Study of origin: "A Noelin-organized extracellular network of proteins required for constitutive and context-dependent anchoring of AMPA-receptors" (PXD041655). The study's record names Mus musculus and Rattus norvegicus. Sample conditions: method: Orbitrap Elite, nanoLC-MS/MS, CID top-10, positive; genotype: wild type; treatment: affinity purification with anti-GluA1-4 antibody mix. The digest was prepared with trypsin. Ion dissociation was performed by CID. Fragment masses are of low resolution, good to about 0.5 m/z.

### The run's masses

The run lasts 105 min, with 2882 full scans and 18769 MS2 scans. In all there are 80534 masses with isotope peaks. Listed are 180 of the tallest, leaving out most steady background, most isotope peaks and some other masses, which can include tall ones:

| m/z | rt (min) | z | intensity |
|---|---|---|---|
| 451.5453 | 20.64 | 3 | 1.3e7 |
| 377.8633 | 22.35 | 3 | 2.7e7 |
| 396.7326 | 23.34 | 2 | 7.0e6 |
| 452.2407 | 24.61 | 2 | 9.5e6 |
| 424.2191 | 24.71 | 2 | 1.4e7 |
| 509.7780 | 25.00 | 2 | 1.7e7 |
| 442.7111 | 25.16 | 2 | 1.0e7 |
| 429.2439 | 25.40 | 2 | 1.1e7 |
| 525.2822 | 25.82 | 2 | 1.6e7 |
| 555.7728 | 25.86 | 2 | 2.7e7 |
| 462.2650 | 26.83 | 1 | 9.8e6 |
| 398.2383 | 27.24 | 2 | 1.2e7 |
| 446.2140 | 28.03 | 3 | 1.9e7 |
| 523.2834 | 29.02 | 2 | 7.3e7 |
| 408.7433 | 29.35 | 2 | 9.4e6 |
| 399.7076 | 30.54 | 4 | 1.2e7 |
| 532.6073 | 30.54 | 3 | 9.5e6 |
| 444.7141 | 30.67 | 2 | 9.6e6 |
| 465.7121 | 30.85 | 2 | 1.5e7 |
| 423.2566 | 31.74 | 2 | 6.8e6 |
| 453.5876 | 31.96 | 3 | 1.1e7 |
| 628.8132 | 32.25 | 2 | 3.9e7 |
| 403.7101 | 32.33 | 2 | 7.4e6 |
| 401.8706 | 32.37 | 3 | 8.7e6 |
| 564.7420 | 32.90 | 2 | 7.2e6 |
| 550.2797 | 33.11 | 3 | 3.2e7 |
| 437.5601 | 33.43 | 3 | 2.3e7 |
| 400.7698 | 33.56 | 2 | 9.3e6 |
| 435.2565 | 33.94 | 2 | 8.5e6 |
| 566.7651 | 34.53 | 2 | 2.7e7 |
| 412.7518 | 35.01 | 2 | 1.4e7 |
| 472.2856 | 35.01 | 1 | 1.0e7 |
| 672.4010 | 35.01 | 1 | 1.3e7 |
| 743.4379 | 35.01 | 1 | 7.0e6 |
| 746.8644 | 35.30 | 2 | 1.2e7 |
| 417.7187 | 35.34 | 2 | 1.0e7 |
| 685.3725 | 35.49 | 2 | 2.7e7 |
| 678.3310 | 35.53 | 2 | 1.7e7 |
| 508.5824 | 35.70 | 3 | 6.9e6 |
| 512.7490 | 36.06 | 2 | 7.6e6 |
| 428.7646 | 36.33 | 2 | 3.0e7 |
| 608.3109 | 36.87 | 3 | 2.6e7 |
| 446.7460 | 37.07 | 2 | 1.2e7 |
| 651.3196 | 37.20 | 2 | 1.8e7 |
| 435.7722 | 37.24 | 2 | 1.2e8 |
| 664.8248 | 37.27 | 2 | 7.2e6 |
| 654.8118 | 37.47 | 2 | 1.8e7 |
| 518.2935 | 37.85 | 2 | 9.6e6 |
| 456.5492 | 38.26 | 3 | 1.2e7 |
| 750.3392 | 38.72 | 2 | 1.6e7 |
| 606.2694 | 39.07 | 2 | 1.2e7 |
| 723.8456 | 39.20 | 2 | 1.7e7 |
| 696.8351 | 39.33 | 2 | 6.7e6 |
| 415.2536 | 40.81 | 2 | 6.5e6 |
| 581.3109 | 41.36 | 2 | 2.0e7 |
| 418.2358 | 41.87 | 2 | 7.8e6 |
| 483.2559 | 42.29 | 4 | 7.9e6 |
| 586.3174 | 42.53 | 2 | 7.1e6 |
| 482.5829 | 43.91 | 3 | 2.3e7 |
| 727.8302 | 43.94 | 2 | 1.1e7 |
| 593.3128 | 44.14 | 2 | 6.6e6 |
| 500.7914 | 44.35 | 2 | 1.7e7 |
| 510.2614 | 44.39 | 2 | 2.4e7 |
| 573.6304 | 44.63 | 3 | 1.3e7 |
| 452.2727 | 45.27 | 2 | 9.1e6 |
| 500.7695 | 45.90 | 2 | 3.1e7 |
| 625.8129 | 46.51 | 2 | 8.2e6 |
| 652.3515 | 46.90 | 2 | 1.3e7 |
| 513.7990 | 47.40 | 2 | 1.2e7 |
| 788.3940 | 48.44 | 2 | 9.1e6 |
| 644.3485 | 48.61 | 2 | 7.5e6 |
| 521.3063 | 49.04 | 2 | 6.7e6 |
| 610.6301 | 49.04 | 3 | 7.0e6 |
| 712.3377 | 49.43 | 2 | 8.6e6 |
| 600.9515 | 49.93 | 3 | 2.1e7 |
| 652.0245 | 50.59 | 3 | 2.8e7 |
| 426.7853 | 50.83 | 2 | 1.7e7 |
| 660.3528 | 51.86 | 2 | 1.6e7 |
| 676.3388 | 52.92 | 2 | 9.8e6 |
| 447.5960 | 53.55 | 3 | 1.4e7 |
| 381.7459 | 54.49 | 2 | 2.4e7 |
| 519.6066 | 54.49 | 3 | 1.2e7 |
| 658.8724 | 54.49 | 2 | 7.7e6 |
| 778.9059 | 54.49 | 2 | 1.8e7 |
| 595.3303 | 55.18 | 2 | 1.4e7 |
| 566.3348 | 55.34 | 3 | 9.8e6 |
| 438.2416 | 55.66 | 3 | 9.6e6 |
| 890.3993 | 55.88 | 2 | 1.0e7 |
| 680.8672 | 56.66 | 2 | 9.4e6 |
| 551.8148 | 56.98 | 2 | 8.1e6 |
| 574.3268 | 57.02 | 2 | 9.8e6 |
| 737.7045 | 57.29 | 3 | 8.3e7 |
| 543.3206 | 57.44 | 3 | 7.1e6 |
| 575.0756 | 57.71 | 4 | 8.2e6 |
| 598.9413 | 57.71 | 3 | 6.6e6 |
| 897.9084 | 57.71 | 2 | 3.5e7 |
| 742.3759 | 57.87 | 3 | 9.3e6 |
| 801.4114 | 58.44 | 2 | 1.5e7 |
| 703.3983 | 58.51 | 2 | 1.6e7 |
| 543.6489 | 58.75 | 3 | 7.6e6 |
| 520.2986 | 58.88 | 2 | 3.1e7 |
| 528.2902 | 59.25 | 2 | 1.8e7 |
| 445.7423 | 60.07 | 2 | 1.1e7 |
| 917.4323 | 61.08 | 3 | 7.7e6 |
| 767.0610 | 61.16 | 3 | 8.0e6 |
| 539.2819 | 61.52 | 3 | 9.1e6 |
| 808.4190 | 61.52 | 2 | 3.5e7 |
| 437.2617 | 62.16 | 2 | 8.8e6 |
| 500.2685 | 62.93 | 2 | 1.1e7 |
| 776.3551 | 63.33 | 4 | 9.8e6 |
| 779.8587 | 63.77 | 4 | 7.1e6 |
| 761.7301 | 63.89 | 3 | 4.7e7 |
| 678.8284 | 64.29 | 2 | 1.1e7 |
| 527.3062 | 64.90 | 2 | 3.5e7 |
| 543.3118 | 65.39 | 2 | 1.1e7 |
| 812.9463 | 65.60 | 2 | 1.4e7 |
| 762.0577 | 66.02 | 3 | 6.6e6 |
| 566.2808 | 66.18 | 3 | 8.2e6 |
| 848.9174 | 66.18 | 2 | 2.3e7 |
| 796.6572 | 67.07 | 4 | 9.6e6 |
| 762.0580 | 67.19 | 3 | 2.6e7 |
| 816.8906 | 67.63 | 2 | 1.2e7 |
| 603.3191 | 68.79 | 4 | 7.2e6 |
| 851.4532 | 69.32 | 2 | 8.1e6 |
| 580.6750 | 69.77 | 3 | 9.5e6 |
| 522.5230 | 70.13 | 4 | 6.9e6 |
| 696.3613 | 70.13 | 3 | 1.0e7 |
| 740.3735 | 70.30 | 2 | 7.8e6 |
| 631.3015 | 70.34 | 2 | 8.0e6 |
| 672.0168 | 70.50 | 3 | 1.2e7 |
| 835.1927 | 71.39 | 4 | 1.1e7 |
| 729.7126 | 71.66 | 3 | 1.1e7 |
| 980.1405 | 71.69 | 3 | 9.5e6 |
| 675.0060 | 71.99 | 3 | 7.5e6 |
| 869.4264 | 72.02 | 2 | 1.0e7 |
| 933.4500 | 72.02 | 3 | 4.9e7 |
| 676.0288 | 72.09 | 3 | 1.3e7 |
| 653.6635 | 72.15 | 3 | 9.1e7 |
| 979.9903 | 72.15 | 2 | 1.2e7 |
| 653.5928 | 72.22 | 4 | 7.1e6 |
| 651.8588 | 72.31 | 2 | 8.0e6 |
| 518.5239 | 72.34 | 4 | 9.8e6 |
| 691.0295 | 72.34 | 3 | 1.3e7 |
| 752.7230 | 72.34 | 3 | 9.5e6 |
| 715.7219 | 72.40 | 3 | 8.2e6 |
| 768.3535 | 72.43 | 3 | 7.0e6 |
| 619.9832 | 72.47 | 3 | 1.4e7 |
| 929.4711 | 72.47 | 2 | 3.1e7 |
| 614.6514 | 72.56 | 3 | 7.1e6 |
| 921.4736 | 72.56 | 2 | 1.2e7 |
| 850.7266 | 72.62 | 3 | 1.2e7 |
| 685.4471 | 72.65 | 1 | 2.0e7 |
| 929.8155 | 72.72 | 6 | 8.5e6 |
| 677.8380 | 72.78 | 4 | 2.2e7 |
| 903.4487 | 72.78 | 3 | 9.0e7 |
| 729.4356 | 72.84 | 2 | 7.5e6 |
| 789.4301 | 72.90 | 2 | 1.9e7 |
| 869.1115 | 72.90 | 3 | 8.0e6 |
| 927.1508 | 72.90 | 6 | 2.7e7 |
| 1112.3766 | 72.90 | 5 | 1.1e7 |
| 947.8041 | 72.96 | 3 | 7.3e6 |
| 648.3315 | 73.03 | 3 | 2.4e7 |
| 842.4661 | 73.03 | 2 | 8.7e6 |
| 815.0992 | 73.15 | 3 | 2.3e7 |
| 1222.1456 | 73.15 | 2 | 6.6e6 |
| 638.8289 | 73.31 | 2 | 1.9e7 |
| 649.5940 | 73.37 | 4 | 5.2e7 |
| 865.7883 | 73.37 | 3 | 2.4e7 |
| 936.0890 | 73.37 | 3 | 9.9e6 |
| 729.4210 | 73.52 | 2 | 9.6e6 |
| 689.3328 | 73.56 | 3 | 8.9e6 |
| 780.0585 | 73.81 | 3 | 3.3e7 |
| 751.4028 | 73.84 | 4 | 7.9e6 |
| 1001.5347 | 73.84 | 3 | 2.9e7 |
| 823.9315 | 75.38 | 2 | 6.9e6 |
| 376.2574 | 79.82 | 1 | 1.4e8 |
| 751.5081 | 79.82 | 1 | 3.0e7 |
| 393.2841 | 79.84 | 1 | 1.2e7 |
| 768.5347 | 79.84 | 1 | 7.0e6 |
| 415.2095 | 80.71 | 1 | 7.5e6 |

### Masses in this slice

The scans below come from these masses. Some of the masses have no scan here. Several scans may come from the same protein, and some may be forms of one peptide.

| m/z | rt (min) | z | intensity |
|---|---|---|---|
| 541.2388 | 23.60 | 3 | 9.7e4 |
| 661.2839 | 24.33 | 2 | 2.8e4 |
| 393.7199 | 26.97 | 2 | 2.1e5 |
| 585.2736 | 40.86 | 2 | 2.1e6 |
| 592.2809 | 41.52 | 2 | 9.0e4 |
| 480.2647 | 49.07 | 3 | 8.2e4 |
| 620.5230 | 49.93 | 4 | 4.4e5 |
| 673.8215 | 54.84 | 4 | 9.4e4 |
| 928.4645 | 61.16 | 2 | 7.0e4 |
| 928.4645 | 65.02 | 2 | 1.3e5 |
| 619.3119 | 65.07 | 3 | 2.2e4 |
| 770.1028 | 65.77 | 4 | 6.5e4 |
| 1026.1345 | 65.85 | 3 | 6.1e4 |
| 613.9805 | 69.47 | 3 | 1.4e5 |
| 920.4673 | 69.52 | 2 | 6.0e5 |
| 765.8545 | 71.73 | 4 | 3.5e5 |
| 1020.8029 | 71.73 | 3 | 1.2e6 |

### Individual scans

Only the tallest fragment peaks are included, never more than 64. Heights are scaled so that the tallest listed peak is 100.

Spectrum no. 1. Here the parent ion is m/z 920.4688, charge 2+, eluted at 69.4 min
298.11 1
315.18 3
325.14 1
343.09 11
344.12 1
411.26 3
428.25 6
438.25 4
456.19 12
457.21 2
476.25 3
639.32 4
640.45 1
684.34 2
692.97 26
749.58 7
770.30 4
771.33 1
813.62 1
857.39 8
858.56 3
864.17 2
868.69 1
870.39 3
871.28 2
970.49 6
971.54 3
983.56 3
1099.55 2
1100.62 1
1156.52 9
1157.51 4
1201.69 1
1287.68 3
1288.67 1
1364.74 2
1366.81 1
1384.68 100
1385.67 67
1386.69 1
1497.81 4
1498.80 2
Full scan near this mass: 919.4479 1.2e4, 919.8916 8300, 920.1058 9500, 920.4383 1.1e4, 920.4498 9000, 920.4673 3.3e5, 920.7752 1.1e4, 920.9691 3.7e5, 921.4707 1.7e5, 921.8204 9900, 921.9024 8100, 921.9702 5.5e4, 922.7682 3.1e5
Top hit: ITGAIPMGELSMYTLSR (prob. 0.99)
Source protein: Voltage-dependent calcium channel gamma-4 subunit (Cacng4, Q9JJV4)
Peak identities: 315.18 is a4; 343.09 is b4; 428.25 is a5; 438.25 is b5-H2O; 456.19 is b5; 457.21 is b5 isotope; 476.25 is y4; 639.32 is y5; 640.45 is y5 isotope; 692.97 is y12^2; 749.58 is y13^2; 770.30 is y6; 771.33 is y6 isotope; 857.39 is y7; 858.56 is y7 isotope; 870.39 is b9; 871.28 is b9 isotope; 970.49 is y8; 971.54 is y8 isotope; 983.56 is b10; 1156.52 is y10; 1157.51 is y10 isotope; 1287.68 is y11; 1288.67 is y11 isotope; 1364.74 is b13; 1384.68 is y12; 1385.67 is y12 isotope; 1497.81 is y13; 1498.80 is y13 isotope

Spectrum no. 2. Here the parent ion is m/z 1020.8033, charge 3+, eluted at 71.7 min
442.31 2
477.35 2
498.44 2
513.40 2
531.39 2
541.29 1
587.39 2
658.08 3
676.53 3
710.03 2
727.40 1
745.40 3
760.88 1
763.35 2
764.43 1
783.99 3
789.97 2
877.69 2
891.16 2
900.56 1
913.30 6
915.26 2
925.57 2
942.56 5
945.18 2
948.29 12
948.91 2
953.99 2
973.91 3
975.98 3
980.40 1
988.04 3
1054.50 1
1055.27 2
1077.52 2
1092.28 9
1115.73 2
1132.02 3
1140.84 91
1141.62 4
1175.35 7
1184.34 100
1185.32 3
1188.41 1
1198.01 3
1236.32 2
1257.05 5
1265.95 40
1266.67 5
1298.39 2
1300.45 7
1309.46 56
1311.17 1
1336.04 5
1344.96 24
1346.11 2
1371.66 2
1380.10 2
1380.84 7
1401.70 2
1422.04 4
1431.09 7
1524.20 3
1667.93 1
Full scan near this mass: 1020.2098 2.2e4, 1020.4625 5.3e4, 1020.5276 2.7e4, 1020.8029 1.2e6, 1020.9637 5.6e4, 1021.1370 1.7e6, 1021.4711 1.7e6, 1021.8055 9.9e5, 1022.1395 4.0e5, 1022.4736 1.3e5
Top hit: VTTAASYSPDQDAGFLQMHDFFQQDLK (prob. 0.90)
Source protein: Voltage-dependent calcium channel gamma-4 subunit (Cacng4, Q9JJV4)
Peak identities: 763.35 is b8-H2O; 877.69 is y14^2; 925.57 is y7; 942.56 is b18^2; 948.29 is y25-H2O^3; 988.04 is y26^3; 1092.28 is y18^2; 1140.84 is y19^2; 1184.34 is y20^2; 1265.95 is y21^2; 1309.46 is y22^2; 1344.96 is y23^2; 1380.10 is y24^2

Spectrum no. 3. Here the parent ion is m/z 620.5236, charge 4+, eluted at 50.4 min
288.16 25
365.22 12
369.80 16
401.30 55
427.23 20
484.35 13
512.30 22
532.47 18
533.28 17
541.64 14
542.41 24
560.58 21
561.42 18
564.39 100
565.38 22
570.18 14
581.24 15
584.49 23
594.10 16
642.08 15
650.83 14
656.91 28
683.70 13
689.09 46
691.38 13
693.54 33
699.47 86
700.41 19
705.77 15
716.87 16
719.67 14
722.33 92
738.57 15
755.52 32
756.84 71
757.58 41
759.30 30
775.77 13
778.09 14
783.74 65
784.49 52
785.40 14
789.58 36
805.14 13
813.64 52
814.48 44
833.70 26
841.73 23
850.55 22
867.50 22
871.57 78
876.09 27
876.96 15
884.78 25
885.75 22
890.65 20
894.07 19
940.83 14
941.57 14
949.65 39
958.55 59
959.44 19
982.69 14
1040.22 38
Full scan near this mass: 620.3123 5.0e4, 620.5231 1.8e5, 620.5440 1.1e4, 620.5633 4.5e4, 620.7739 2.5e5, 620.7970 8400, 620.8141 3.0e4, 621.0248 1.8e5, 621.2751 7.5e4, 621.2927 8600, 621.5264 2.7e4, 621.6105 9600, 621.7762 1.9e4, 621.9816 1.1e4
Top hit: INHFPEDNDYDHDSSEYLLR (prob. 0.99)
Source protein: Voltage-dependent calcium channel gamma-4 subunit (Cacng4, Q9JJV4)
Peak identities: 288.16 is y2; 365.22 is b3; 369.80 is b6^2; 401.30 is y3; 427.23 is b7^2; 484.35 is b8^2 or a4; 512.30 is b4; 564.39 is y4; 565.38 is y4 isotope; 656.91 is y16^3; 693.54 is y5; 699.47 is y11^2; 738.57 is b6; 756.84 is y12^2; 789.58 is y19^3; 813.64 is y13^2; 850.55 is b14^2 or y7-NH3; 867.50 is y7; 871.57 is y14^2; 894.07 is b15^2; 958.55 is b16^2; 982.69 is y8; 1040.22 is b17^2

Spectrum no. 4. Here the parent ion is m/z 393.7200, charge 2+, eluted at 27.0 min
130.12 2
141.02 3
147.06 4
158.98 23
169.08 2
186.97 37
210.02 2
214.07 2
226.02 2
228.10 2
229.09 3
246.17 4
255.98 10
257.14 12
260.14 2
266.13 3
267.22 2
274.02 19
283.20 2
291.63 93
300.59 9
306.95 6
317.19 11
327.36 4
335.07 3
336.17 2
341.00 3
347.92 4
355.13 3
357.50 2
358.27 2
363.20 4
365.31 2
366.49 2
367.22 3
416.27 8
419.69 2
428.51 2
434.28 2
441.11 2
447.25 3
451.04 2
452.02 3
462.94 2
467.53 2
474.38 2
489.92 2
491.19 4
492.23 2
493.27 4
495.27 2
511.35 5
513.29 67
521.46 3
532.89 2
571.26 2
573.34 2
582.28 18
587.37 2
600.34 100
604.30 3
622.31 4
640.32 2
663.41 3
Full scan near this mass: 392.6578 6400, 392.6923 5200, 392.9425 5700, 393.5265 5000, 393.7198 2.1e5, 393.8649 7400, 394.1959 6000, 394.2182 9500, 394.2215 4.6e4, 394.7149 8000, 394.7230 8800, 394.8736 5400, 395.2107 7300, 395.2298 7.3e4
Top hit: DASPVGLK (prob. 0.99)
Source protein: Voltage-dependent calcium channel gamma-4 subunit (Cacng4, Q9JJV4)
Peak identities: 147.06 is y1; 158.98 is a2; 186.97 is b2; 255.98 is b3-H2O; 257.14 is y5^2; 274.02 is b3; 291.63 is y6-H2O^2; 300.59 is y6^2; 317.19 is y3; 416.27 is y4; 513.29 is y5; 582.28 is y6-H2O; 600.34 is y6; 622.31 is b7-H2O; 640.32 is b7

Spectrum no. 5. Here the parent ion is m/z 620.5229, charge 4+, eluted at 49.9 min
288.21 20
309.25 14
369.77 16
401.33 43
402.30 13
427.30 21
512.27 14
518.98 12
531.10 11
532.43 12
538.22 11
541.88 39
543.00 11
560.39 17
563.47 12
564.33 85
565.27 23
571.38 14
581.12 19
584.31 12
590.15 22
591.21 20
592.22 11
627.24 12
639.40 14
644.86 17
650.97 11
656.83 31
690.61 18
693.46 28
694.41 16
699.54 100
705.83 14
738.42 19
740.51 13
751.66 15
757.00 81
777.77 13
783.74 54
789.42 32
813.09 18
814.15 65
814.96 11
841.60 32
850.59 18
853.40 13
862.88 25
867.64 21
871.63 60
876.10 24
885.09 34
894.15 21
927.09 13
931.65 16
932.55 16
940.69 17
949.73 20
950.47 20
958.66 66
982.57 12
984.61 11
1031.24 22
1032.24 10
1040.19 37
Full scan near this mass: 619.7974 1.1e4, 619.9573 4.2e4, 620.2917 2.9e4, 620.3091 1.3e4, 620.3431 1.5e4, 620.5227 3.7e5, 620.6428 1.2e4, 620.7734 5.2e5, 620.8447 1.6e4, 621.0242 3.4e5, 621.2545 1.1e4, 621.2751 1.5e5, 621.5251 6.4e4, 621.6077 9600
The same precursor as scan 3. Recurring here: that scan's y5, y7, y8, y11^2, y12^2, y14^2, y16^3 and y19^3.
Top hit: INHFPEDNDYDHDSSEYLLR (prob. 0.99)
Source protein: Voltage-dependent calcium channel gamma-4 subunit (Cacng4, Q9JJV4)
Peak identities: 288.21 is y2; 369.77 is b6^2; 401.33 is y3; 402.30 is y3 isotope; 427.30 is b7^2; 512.27 is b4; 541.88 is b9^2; 560.39 is y9^2; 564.33 is y4; 565.27 is y4 isotope; 656.83 is y16^3; 693.46 is y5; 694.41 is y5 isotope; 699.54 is y11^2; 738.42 is b6; 740.51 is b12-H2O^2; 757.00 is y12^2; 789.42 is y19^3; 814.15 is y13^2; 841.60 is b14-H2O^2; 850.59 is b14^2; 853.40 is b7; 867.64 is y7; 871.63 is y14^2; 885.09 is b15-H2O^2; 894.15 is b15^2; 950.47 is b8-NH3; 958.66 is b16^2; 982.57 is y8; 984.61 is y16^2; 1040.19 is b17^2

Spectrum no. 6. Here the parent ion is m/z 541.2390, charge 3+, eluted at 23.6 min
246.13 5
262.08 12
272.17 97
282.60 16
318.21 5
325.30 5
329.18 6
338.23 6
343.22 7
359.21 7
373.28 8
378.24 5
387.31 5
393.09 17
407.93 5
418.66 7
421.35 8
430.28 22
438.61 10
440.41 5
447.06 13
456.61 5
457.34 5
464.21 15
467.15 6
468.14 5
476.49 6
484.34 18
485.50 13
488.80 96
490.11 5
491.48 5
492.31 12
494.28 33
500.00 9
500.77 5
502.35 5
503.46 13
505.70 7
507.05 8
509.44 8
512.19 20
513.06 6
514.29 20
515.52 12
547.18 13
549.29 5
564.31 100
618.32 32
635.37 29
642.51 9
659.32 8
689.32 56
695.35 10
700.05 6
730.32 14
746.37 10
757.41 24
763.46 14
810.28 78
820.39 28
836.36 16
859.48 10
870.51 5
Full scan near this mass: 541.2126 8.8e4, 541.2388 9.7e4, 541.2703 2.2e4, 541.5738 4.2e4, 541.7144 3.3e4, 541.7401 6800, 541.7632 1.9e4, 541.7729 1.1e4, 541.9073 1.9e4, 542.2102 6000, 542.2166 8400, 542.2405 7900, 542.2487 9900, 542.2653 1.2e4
Top hit: N[Deamidated]GKDQDAEQAPEYR (prob. 0.90); or NGKDQ[Deamidated]DAEQAPEYR (prob. 0.10)
The peaks do not settle the modification site.
Source protein: Myelin-oligodendrocyte glycoprotein (Mog, Q61885)
Peak identities (top candidate): 318.21 is y5^2; 338.23 is y2; 421.35 is b8-H2O^2; 430.28 is b8^2; 447.06 is y7^2; 467.15 is y3; 494.28 is b9^2; 564.31 is y4; 618.32 is y5-NH3; 635.37 is y5; 659.32 is b6; 730.32 is b7; 746.37 is y6-NH3; 763.46 is y6; 859.48 is b8

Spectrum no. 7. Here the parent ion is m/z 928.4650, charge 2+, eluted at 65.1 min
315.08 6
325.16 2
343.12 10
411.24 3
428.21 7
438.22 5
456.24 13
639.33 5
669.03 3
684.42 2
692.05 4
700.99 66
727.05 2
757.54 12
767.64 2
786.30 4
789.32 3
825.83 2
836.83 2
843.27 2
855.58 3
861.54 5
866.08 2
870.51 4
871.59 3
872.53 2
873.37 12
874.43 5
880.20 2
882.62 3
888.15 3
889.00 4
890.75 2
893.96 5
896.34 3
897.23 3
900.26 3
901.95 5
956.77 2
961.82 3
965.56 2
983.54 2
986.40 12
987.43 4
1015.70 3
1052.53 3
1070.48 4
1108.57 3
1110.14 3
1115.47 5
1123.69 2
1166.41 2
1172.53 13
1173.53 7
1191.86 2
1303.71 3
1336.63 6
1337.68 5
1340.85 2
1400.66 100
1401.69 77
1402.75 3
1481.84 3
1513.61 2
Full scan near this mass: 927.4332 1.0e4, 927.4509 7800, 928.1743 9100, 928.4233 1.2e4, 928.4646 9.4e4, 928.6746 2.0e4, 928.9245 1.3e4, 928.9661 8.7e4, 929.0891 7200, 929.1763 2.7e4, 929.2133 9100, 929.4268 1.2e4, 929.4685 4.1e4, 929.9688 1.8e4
Compared with scan 1, this peptide measures about 15.99 Da heavier. Recurring here: scan 1's b4, b5, b9, b10 and y5. Moved by the same mass: scan 1's y6 to 786.30, y7 to 873.37, y8 to 986.40, y10 to 1172.53, y12 to 1400.66.
Top hit: ITGAIPMGELSM[Oxidation]YTLSR (prob. 0.99)
Source protein: Voltage-dependent calcium channel gamma-4 subunit (Cacng4, Q9JJV4)
Peak identities: 315.08 is a4; 325.16 is b4-H2O; 343.12 is b4; 428.21 is a5; 438.22 is b5-H2O; 456.24 is b5; 639.33 is y5; 684.42 is b7; 700.99 is y12^2; 757.54 is y13^2; 786.30 is y6; 870.51 is b9; 871.59 is b9 isotope; 873.37 is y7; 874.43 is y7 isotope; 965.56 is b10-H2O; 983.54 is b10; 986.40 is y8; 987.43 is y8 isotope; 1052.53 is b11-H2O; 1070.48 is b11; 1115.47 is y9; 1172.53 is y10; 1173.53 is y10 isotope; 1400.66 is y12; 1401.69 is y12 isotope; 1513.61 is y13

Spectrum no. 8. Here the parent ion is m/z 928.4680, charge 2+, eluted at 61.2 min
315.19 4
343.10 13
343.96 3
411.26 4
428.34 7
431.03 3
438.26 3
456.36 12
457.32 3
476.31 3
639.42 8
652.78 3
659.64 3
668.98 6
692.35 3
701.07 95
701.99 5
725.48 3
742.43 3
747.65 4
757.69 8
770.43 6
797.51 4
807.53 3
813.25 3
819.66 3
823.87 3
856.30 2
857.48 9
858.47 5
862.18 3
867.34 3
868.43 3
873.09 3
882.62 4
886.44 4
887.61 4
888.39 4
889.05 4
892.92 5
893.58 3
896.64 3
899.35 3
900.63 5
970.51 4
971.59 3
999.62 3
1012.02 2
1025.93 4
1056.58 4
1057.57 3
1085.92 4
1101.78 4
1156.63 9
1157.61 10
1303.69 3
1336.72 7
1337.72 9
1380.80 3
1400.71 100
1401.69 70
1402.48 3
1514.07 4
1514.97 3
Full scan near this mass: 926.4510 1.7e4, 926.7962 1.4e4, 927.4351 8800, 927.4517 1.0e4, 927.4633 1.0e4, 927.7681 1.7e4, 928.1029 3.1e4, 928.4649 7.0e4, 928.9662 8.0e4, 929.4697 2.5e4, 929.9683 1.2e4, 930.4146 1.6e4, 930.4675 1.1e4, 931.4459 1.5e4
Same precursor as scan 7, but 4 min earlier. A modification may sit on another residue here, which would move the fragments between the two sites. Shared peaks include that scan's b4, b5, y5, y12, y12^2 and y13^2.
Top hit: ITGAIPM[Oxidation]GELSMYTLSR (prob. 0.99)
Source protein: Voltage-dependent calcium channel gamma-4 subunit (Cacng4, Q9JJV4)
Peak identities: 315.19 is a4; 343.10 is b4; 428.34 is a5; 438.26 is b5-H2O; 456.36 is b5; 457.32 is b5 isotope; 476.31 is y4; 639.42 is y5; 701.07 is y12^2; 757.69 is y13^2; 770.43 is y6; 857.48 is y7; 886.44 is b9; 970.51 is y8; 999.62 is b10; 1156.63 is y10; 1303.69 is y11; 1380.80 is b13; 1400.71 is y12; 1401.69 is y12 isotope

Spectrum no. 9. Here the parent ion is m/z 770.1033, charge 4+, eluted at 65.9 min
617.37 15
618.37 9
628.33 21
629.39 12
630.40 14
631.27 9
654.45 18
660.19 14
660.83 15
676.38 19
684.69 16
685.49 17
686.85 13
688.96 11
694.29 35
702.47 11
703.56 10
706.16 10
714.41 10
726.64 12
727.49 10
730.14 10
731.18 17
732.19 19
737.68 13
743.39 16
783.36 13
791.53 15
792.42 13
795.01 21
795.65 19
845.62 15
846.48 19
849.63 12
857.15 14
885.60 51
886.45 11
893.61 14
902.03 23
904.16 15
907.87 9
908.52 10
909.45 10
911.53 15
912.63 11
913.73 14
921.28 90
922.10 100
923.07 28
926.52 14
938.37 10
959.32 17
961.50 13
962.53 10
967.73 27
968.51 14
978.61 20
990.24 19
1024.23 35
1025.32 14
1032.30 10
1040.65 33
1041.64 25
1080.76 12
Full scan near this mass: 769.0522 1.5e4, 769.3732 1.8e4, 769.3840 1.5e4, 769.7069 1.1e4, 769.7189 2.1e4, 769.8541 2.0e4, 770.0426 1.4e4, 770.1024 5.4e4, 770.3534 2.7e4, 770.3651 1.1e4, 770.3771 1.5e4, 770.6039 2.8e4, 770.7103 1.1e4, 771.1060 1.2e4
Top hit: VTTAASYSPDQDAGFLQM[Oxidation]HDFFQQDLK as its M+1 isotope (prob. 0.90)
Source protein: Voltage-dependent calcium channel gamma-4 subunit (Cacng4, Q9JJV4)
Peak identities: 654.45 is b13^2; 694.29 is b7; 857.15 is y13^2; 885.60 is y14^2; 921.28 is y15^2; 978.61 is y16^2; 1040.65 is y8; 1041.64 is y8 isotope

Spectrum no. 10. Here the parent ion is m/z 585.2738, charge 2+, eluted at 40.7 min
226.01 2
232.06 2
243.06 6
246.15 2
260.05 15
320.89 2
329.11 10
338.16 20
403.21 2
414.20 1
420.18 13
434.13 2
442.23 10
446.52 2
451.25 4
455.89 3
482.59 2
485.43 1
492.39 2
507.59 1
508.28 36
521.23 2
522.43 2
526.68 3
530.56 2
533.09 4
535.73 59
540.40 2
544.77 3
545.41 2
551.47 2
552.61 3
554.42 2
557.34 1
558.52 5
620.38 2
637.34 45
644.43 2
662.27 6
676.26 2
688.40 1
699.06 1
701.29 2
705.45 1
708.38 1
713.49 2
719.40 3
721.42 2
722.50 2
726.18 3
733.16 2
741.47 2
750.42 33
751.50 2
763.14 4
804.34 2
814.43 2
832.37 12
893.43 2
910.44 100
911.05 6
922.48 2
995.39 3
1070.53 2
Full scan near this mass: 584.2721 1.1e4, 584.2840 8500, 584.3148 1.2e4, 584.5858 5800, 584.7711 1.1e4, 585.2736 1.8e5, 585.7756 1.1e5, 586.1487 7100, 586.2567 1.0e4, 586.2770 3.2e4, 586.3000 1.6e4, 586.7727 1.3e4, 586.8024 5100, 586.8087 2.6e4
Top hit: VC[Carbamidomethyl]C[Carbamidomethyl]IEGIYR (prob. 0.99)
Source protein: Voltage-dependent calcium channel gamma-4 subunit (Cacng4, Q9JJV4)
Peak identities: 232.06 is a2; 243.06 is b2-NH3; 260.05 is b2; 338.16 is y2; 420.18 is b3; 451.25 is y3; 455.89 is y7^2; 508.28 is y4; 533.09 is b4; 535.73 is y8^2; 637.34 is y5; 662.27 is b5; 719.40 is b6; 750.42 is y6; 751.50 is y6 isotope; 804.34 is a7; 832.37 is b7; 893.43 is y7-NH3; 910.44 is y7; 995.39 is b8; 1070.53 is y8

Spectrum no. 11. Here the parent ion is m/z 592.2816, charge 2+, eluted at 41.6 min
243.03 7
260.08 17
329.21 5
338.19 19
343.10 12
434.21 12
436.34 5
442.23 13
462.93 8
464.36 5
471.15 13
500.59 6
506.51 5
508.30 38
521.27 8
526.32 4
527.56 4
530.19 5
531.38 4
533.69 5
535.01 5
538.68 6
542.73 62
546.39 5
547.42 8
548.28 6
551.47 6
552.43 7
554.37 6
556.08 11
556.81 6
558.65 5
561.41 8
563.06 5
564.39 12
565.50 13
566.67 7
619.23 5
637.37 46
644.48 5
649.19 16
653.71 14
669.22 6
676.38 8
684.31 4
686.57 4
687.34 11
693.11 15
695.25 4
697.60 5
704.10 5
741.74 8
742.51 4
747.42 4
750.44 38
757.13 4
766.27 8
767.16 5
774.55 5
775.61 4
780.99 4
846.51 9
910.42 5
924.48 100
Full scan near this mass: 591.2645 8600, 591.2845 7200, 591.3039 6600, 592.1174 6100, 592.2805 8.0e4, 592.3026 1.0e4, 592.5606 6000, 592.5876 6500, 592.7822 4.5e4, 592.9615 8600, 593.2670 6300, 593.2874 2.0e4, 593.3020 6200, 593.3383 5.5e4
Against scan 10, the neutral mass is about 14.02 Da heavier. The peaks in common include that scan's b2, y2, y4, y5 and y6. Shifted by that mass, divided by the ion's charge: that scan's b3 to 434.21, b5 to 676.38, b7 to 846.51, y7 to 924.48, y7^2 to 462.93.
Top hit: VC[Carbamidomethyl]C[Propionamide]IEGIYR (prob. 0.90)
Source protein: Voltage-dependent calcium channel gamma-4 subunit (Cacng4, Q9JJV4)
Peak identities: 260.08 is b2; 338.19 is y2; 434.21 is b3; 462.93 is y7^2; 508.30 is y4; 542.73 is y8^2; 637.37 is y5; 676.38 is b5; 750.44 is y6; 846.51 is b7; 924.48 is y7

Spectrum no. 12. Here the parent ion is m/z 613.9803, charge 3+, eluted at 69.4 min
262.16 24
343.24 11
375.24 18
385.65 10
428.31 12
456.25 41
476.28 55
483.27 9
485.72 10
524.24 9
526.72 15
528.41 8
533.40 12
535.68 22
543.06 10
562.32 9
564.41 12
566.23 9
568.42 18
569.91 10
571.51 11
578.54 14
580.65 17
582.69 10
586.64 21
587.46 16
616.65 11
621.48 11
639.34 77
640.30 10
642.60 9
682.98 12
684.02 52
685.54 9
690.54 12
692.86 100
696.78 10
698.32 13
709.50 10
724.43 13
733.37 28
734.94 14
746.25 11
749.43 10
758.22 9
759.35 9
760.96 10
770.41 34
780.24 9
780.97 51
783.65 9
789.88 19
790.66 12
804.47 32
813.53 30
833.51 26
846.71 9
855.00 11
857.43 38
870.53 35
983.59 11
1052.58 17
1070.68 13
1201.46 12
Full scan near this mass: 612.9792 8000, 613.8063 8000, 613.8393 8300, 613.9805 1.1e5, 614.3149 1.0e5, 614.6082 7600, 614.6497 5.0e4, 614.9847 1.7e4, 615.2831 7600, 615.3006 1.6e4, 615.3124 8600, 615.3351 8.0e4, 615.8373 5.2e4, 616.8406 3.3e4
Same neutral mass as scan 1, in a different charge state and at about the same time. Shared peaks include scan 1's b9, b10, y4, y5, y6, y7, y12^2 and y13^2.
Top hit: ITGAIPMGELSMYTLSR (prob. 0.99)
Source protein: Voltage-dependent calcium channel gamma-4 subunit (Cacng4, Q9JJV4)
Peak identities: 262.16 is y2; 343.24 is b4; 375.24 is y3; 428.31 is a5; 456.25 is b5; 476.28 is y4; 483.27 is b10-H2O^2; 485.72 is y8^2; 639.34 is y5; 640.30 is y5 isotope; 682.98 is b13^2; 684.02 is y12-H2O^2; 692.86 is y12^2; 724.43 is b14-H2O^2; 733.37 is b14^2; 749.43 is y13^2; 770.41 is y6; 780.97 is b15-H2O^2; 789.88 is b15^2; 804.47 is y15-H2O^2; 813.53 is y15^2; 833.51 is b16^2; 857.43 is y7; 870.53 is b9; 983.59 is b10; 1052.58 is b11-H2O; 1070.68 is b11

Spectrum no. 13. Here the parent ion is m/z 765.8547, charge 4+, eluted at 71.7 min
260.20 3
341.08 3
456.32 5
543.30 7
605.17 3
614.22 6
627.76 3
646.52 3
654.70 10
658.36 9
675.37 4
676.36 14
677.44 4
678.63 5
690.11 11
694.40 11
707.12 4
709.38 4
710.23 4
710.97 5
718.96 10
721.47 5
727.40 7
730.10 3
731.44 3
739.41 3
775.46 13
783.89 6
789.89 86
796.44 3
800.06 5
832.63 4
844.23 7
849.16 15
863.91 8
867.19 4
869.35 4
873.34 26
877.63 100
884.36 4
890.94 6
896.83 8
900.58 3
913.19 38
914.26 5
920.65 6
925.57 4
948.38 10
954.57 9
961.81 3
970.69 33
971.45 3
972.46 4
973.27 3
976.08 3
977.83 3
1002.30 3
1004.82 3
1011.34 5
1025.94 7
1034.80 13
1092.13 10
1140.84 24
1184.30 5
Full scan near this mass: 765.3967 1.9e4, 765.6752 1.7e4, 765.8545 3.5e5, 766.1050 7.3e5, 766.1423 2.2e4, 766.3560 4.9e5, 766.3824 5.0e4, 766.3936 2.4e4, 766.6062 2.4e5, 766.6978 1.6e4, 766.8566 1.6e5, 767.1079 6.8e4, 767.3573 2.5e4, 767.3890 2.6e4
The same neutral mass as scan 2, in a different charge state and at about the same time. The peaks in common include scan 2's y7, y14^2, y18^2, y19^2 and y20^2.
Top hit: VTTAASYSPDQDAGFLQMHDFFQQDLK (prob. 0.99)
Source protein: Voltage-dependent calcium channel gamma-4 subunit (Cacng4, Q9JJV4)
Peak identities: 260.20 is y2; 654.70 is b13^2 or y10^2; 676.36 is b7-H2O; 677.44 is b7-H2O isotope; 690.11 is y17^3; 694.40 is b7; 718.96 is y11^2; 775.46 is y12^2; 789.89 is y20^3; 849.16 is y13^2; 873.34 is y22^3; 877.63 is y14^2; 913.19 is y15^2; 925.57 is y7; 954.57 is y25^3; 970.69 is y16^2; 1034.80 is y17^2; 1092.13 is y18^2; 1140.84 is y19^2; 1184.30 is y20^2

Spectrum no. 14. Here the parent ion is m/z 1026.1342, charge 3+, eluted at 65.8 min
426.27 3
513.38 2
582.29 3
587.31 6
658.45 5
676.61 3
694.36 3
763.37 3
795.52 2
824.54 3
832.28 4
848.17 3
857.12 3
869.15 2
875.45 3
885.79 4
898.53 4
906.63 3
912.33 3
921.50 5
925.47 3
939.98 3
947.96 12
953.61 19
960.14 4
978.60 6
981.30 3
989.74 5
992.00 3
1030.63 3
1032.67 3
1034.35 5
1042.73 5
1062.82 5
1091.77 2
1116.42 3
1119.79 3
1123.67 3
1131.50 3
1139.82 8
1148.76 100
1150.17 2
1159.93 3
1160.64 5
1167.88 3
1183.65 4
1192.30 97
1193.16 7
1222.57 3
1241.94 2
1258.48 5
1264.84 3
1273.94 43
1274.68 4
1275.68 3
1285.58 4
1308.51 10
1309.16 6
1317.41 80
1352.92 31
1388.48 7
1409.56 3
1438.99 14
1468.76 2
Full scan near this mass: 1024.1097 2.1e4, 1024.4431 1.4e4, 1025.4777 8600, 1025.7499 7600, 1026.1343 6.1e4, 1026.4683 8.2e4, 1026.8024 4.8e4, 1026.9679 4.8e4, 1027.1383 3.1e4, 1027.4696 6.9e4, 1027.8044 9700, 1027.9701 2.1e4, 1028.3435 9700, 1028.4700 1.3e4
Compared with scan 13, the neutral mass is about 15.99 Da heavier. The peaks in common include that scan's b7 and y7. Shifted by that mass, divided by the ion's charge: that scan's y13^2 to 857.12, y16^2 to 978.60, y19^2 to 1148.76, y20^2 to 1192.30.
Top hit: VTTAASYSPDQDAGFLQM[Oxidation]HDFFQQDLK (prob. 0.99)
Source protein: Voltage-dependent calcium channel gamma-4 subunit (Cacng4, Q9JJV4)
Peak identities: 426.27 is b5-H2O; 694.36 is b7; 763.37 is b8-H2O; 857.12 is y13^2; 925.47 is y7; 953.61 is y25-H2O^3; 978.60 is y16^2; 1139.82 is y19-H2O^2 or y19-NH3^2; 1148.76 is y19^2; 1150.17 is b21^2; 1192.30 is y20^2; 1273.94 is y21^2; 1308.51 is y22-H2O^2 or y22-NH3^2; 1317.41 is y22^2; 1352.92 is y23^2; 1438.99 is y25^2

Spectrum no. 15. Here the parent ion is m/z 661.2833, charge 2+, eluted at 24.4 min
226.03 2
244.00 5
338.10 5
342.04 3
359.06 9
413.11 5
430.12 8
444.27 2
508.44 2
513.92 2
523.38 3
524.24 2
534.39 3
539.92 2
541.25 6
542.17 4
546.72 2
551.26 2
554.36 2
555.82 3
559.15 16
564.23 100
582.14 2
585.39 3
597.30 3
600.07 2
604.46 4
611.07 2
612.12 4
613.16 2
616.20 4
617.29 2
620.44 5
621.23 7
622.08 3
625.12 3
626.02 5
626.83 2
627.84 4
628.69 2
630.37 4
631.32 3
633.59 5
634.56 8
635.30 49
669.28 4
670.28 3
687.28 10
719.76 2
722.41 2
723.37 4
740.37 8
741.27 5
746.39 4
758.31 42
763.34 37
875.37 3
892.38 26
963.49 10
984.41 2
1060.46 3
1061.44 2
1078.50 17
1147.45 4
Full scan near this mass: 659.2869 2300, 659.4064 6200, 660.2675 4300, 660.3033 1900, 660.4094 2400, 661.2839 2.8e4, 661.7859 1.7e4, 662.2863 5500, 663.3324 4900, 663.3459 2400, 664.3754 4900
Compared with scan 6, the neutral mass is about 300.14 Da lighter. Recurring here: scan 6's y2, y4, y5 and y6. Moved by the same mass: that scan's b6 to 359.06 (b3 here), b7 to 430.12 (b4 here), b8 to 559.15 (b5 here).
Top hit: DQDAEQAPEYR (prob. 0.99)
Source protein: Myelin-oligodendrocyte glycoprotein (Mog, Q61885)
Peak identities: 226.03 is b2-H2O; 244.00 is b2; 338.10 is y2; 342.04 is b3-NH3; 359.06 is b3; 413.11 is b4-NH3; 430.12 is b4; 541.25 is b5-H2O; 559.15 is b5; 564.23 is y4; 635.30 is y5; 669.28 is b6-H2O; 687.28 is b6; 740.37 is b7-H2O; 746.39 is y6-NH3; 758.31 is b7; 763.34 is y6; 875.37 is y7-NH3; 892.38 is y7; 963.49 is y8; 984.41 is b9; 1060.46 is y9-H2O; 1078.50 is y9; 1147.45 is b10

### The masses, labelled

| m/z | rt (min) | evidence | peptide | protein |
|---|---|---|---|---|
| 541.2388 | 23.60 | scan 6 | N[Deamidated]GKDQDAEQAPEYR (site uncertain) | Mog |
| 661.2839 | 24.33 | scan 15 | DQDAEQAPEYR | Mog |
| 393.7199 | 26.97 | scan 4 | DASPVGLK | Cacng4 |
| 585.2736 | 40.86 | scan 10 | VC[Carbamidomethyl]C[Carbamidomethyl]IEGIYR | Cacng4 |
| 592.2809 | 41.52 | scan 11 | VC[Carbamidomethyl]C[Propionamide]IEGIYR | Cacng4 |
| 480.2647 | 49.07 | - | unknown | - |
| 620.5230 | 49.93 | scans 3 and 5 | INHFPEDNDYDHDSSEYLLR | Cacng4 |
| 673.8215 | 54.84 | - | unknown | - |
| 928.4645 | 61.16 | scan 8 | ITGAIPM[Oxidation]GELSMYTLSR | Cacng4 |
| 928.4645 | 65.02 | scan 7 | ITGAIPMGELSM[Oxidation]YTLSR | Cacng4 |
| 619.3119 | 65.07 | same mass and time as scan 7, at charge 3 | ITGAIPMGELSM[Oxidation]YTLSR | Cacng4 |
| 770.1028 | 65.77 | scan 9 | VTTAASYSPDQDAGFLQM[Oxidation]HDFFQQDLK as its M+1 isotope | Cacng4 |
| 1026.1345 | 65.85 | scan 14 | VTTAASYSPDQDAGFLQM[Oxidation]HDFFQQDLK | Cacng4 |
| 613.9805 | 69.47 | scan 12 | ITGAIPMGELSMYTLSR | Cacng4 |
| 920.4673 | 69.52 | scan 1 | ITGAIPMGELSMYTLSR | Cacng4 |
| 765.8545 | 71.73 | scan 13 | VTTAASYSPDQDAGFLQMHDFFQQDLK | Cacng4 |
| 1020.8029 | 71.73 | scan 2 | VTTAASYSPDQDAGFLQMHDFFQQDLK | Cacng4 |

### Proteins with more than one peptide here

- Scans 1, 2, 3, 4, 5, 7, 8, 9, 10, 11, 12, 13 and 14: 5 peptides of Voltage-dependent calcium channel gamma-4 subunit (Cacng4, Q9JJV4). These scans cover residues 69-77, 83-102, 257-281 and 286-312 of its 327 residues.
- Scans 6 and 15: 2 peptides of Myelin-oligodendrocyte glycoprotein (Mog, Q61885). These scans cover residues 81-94 of its 246 residues.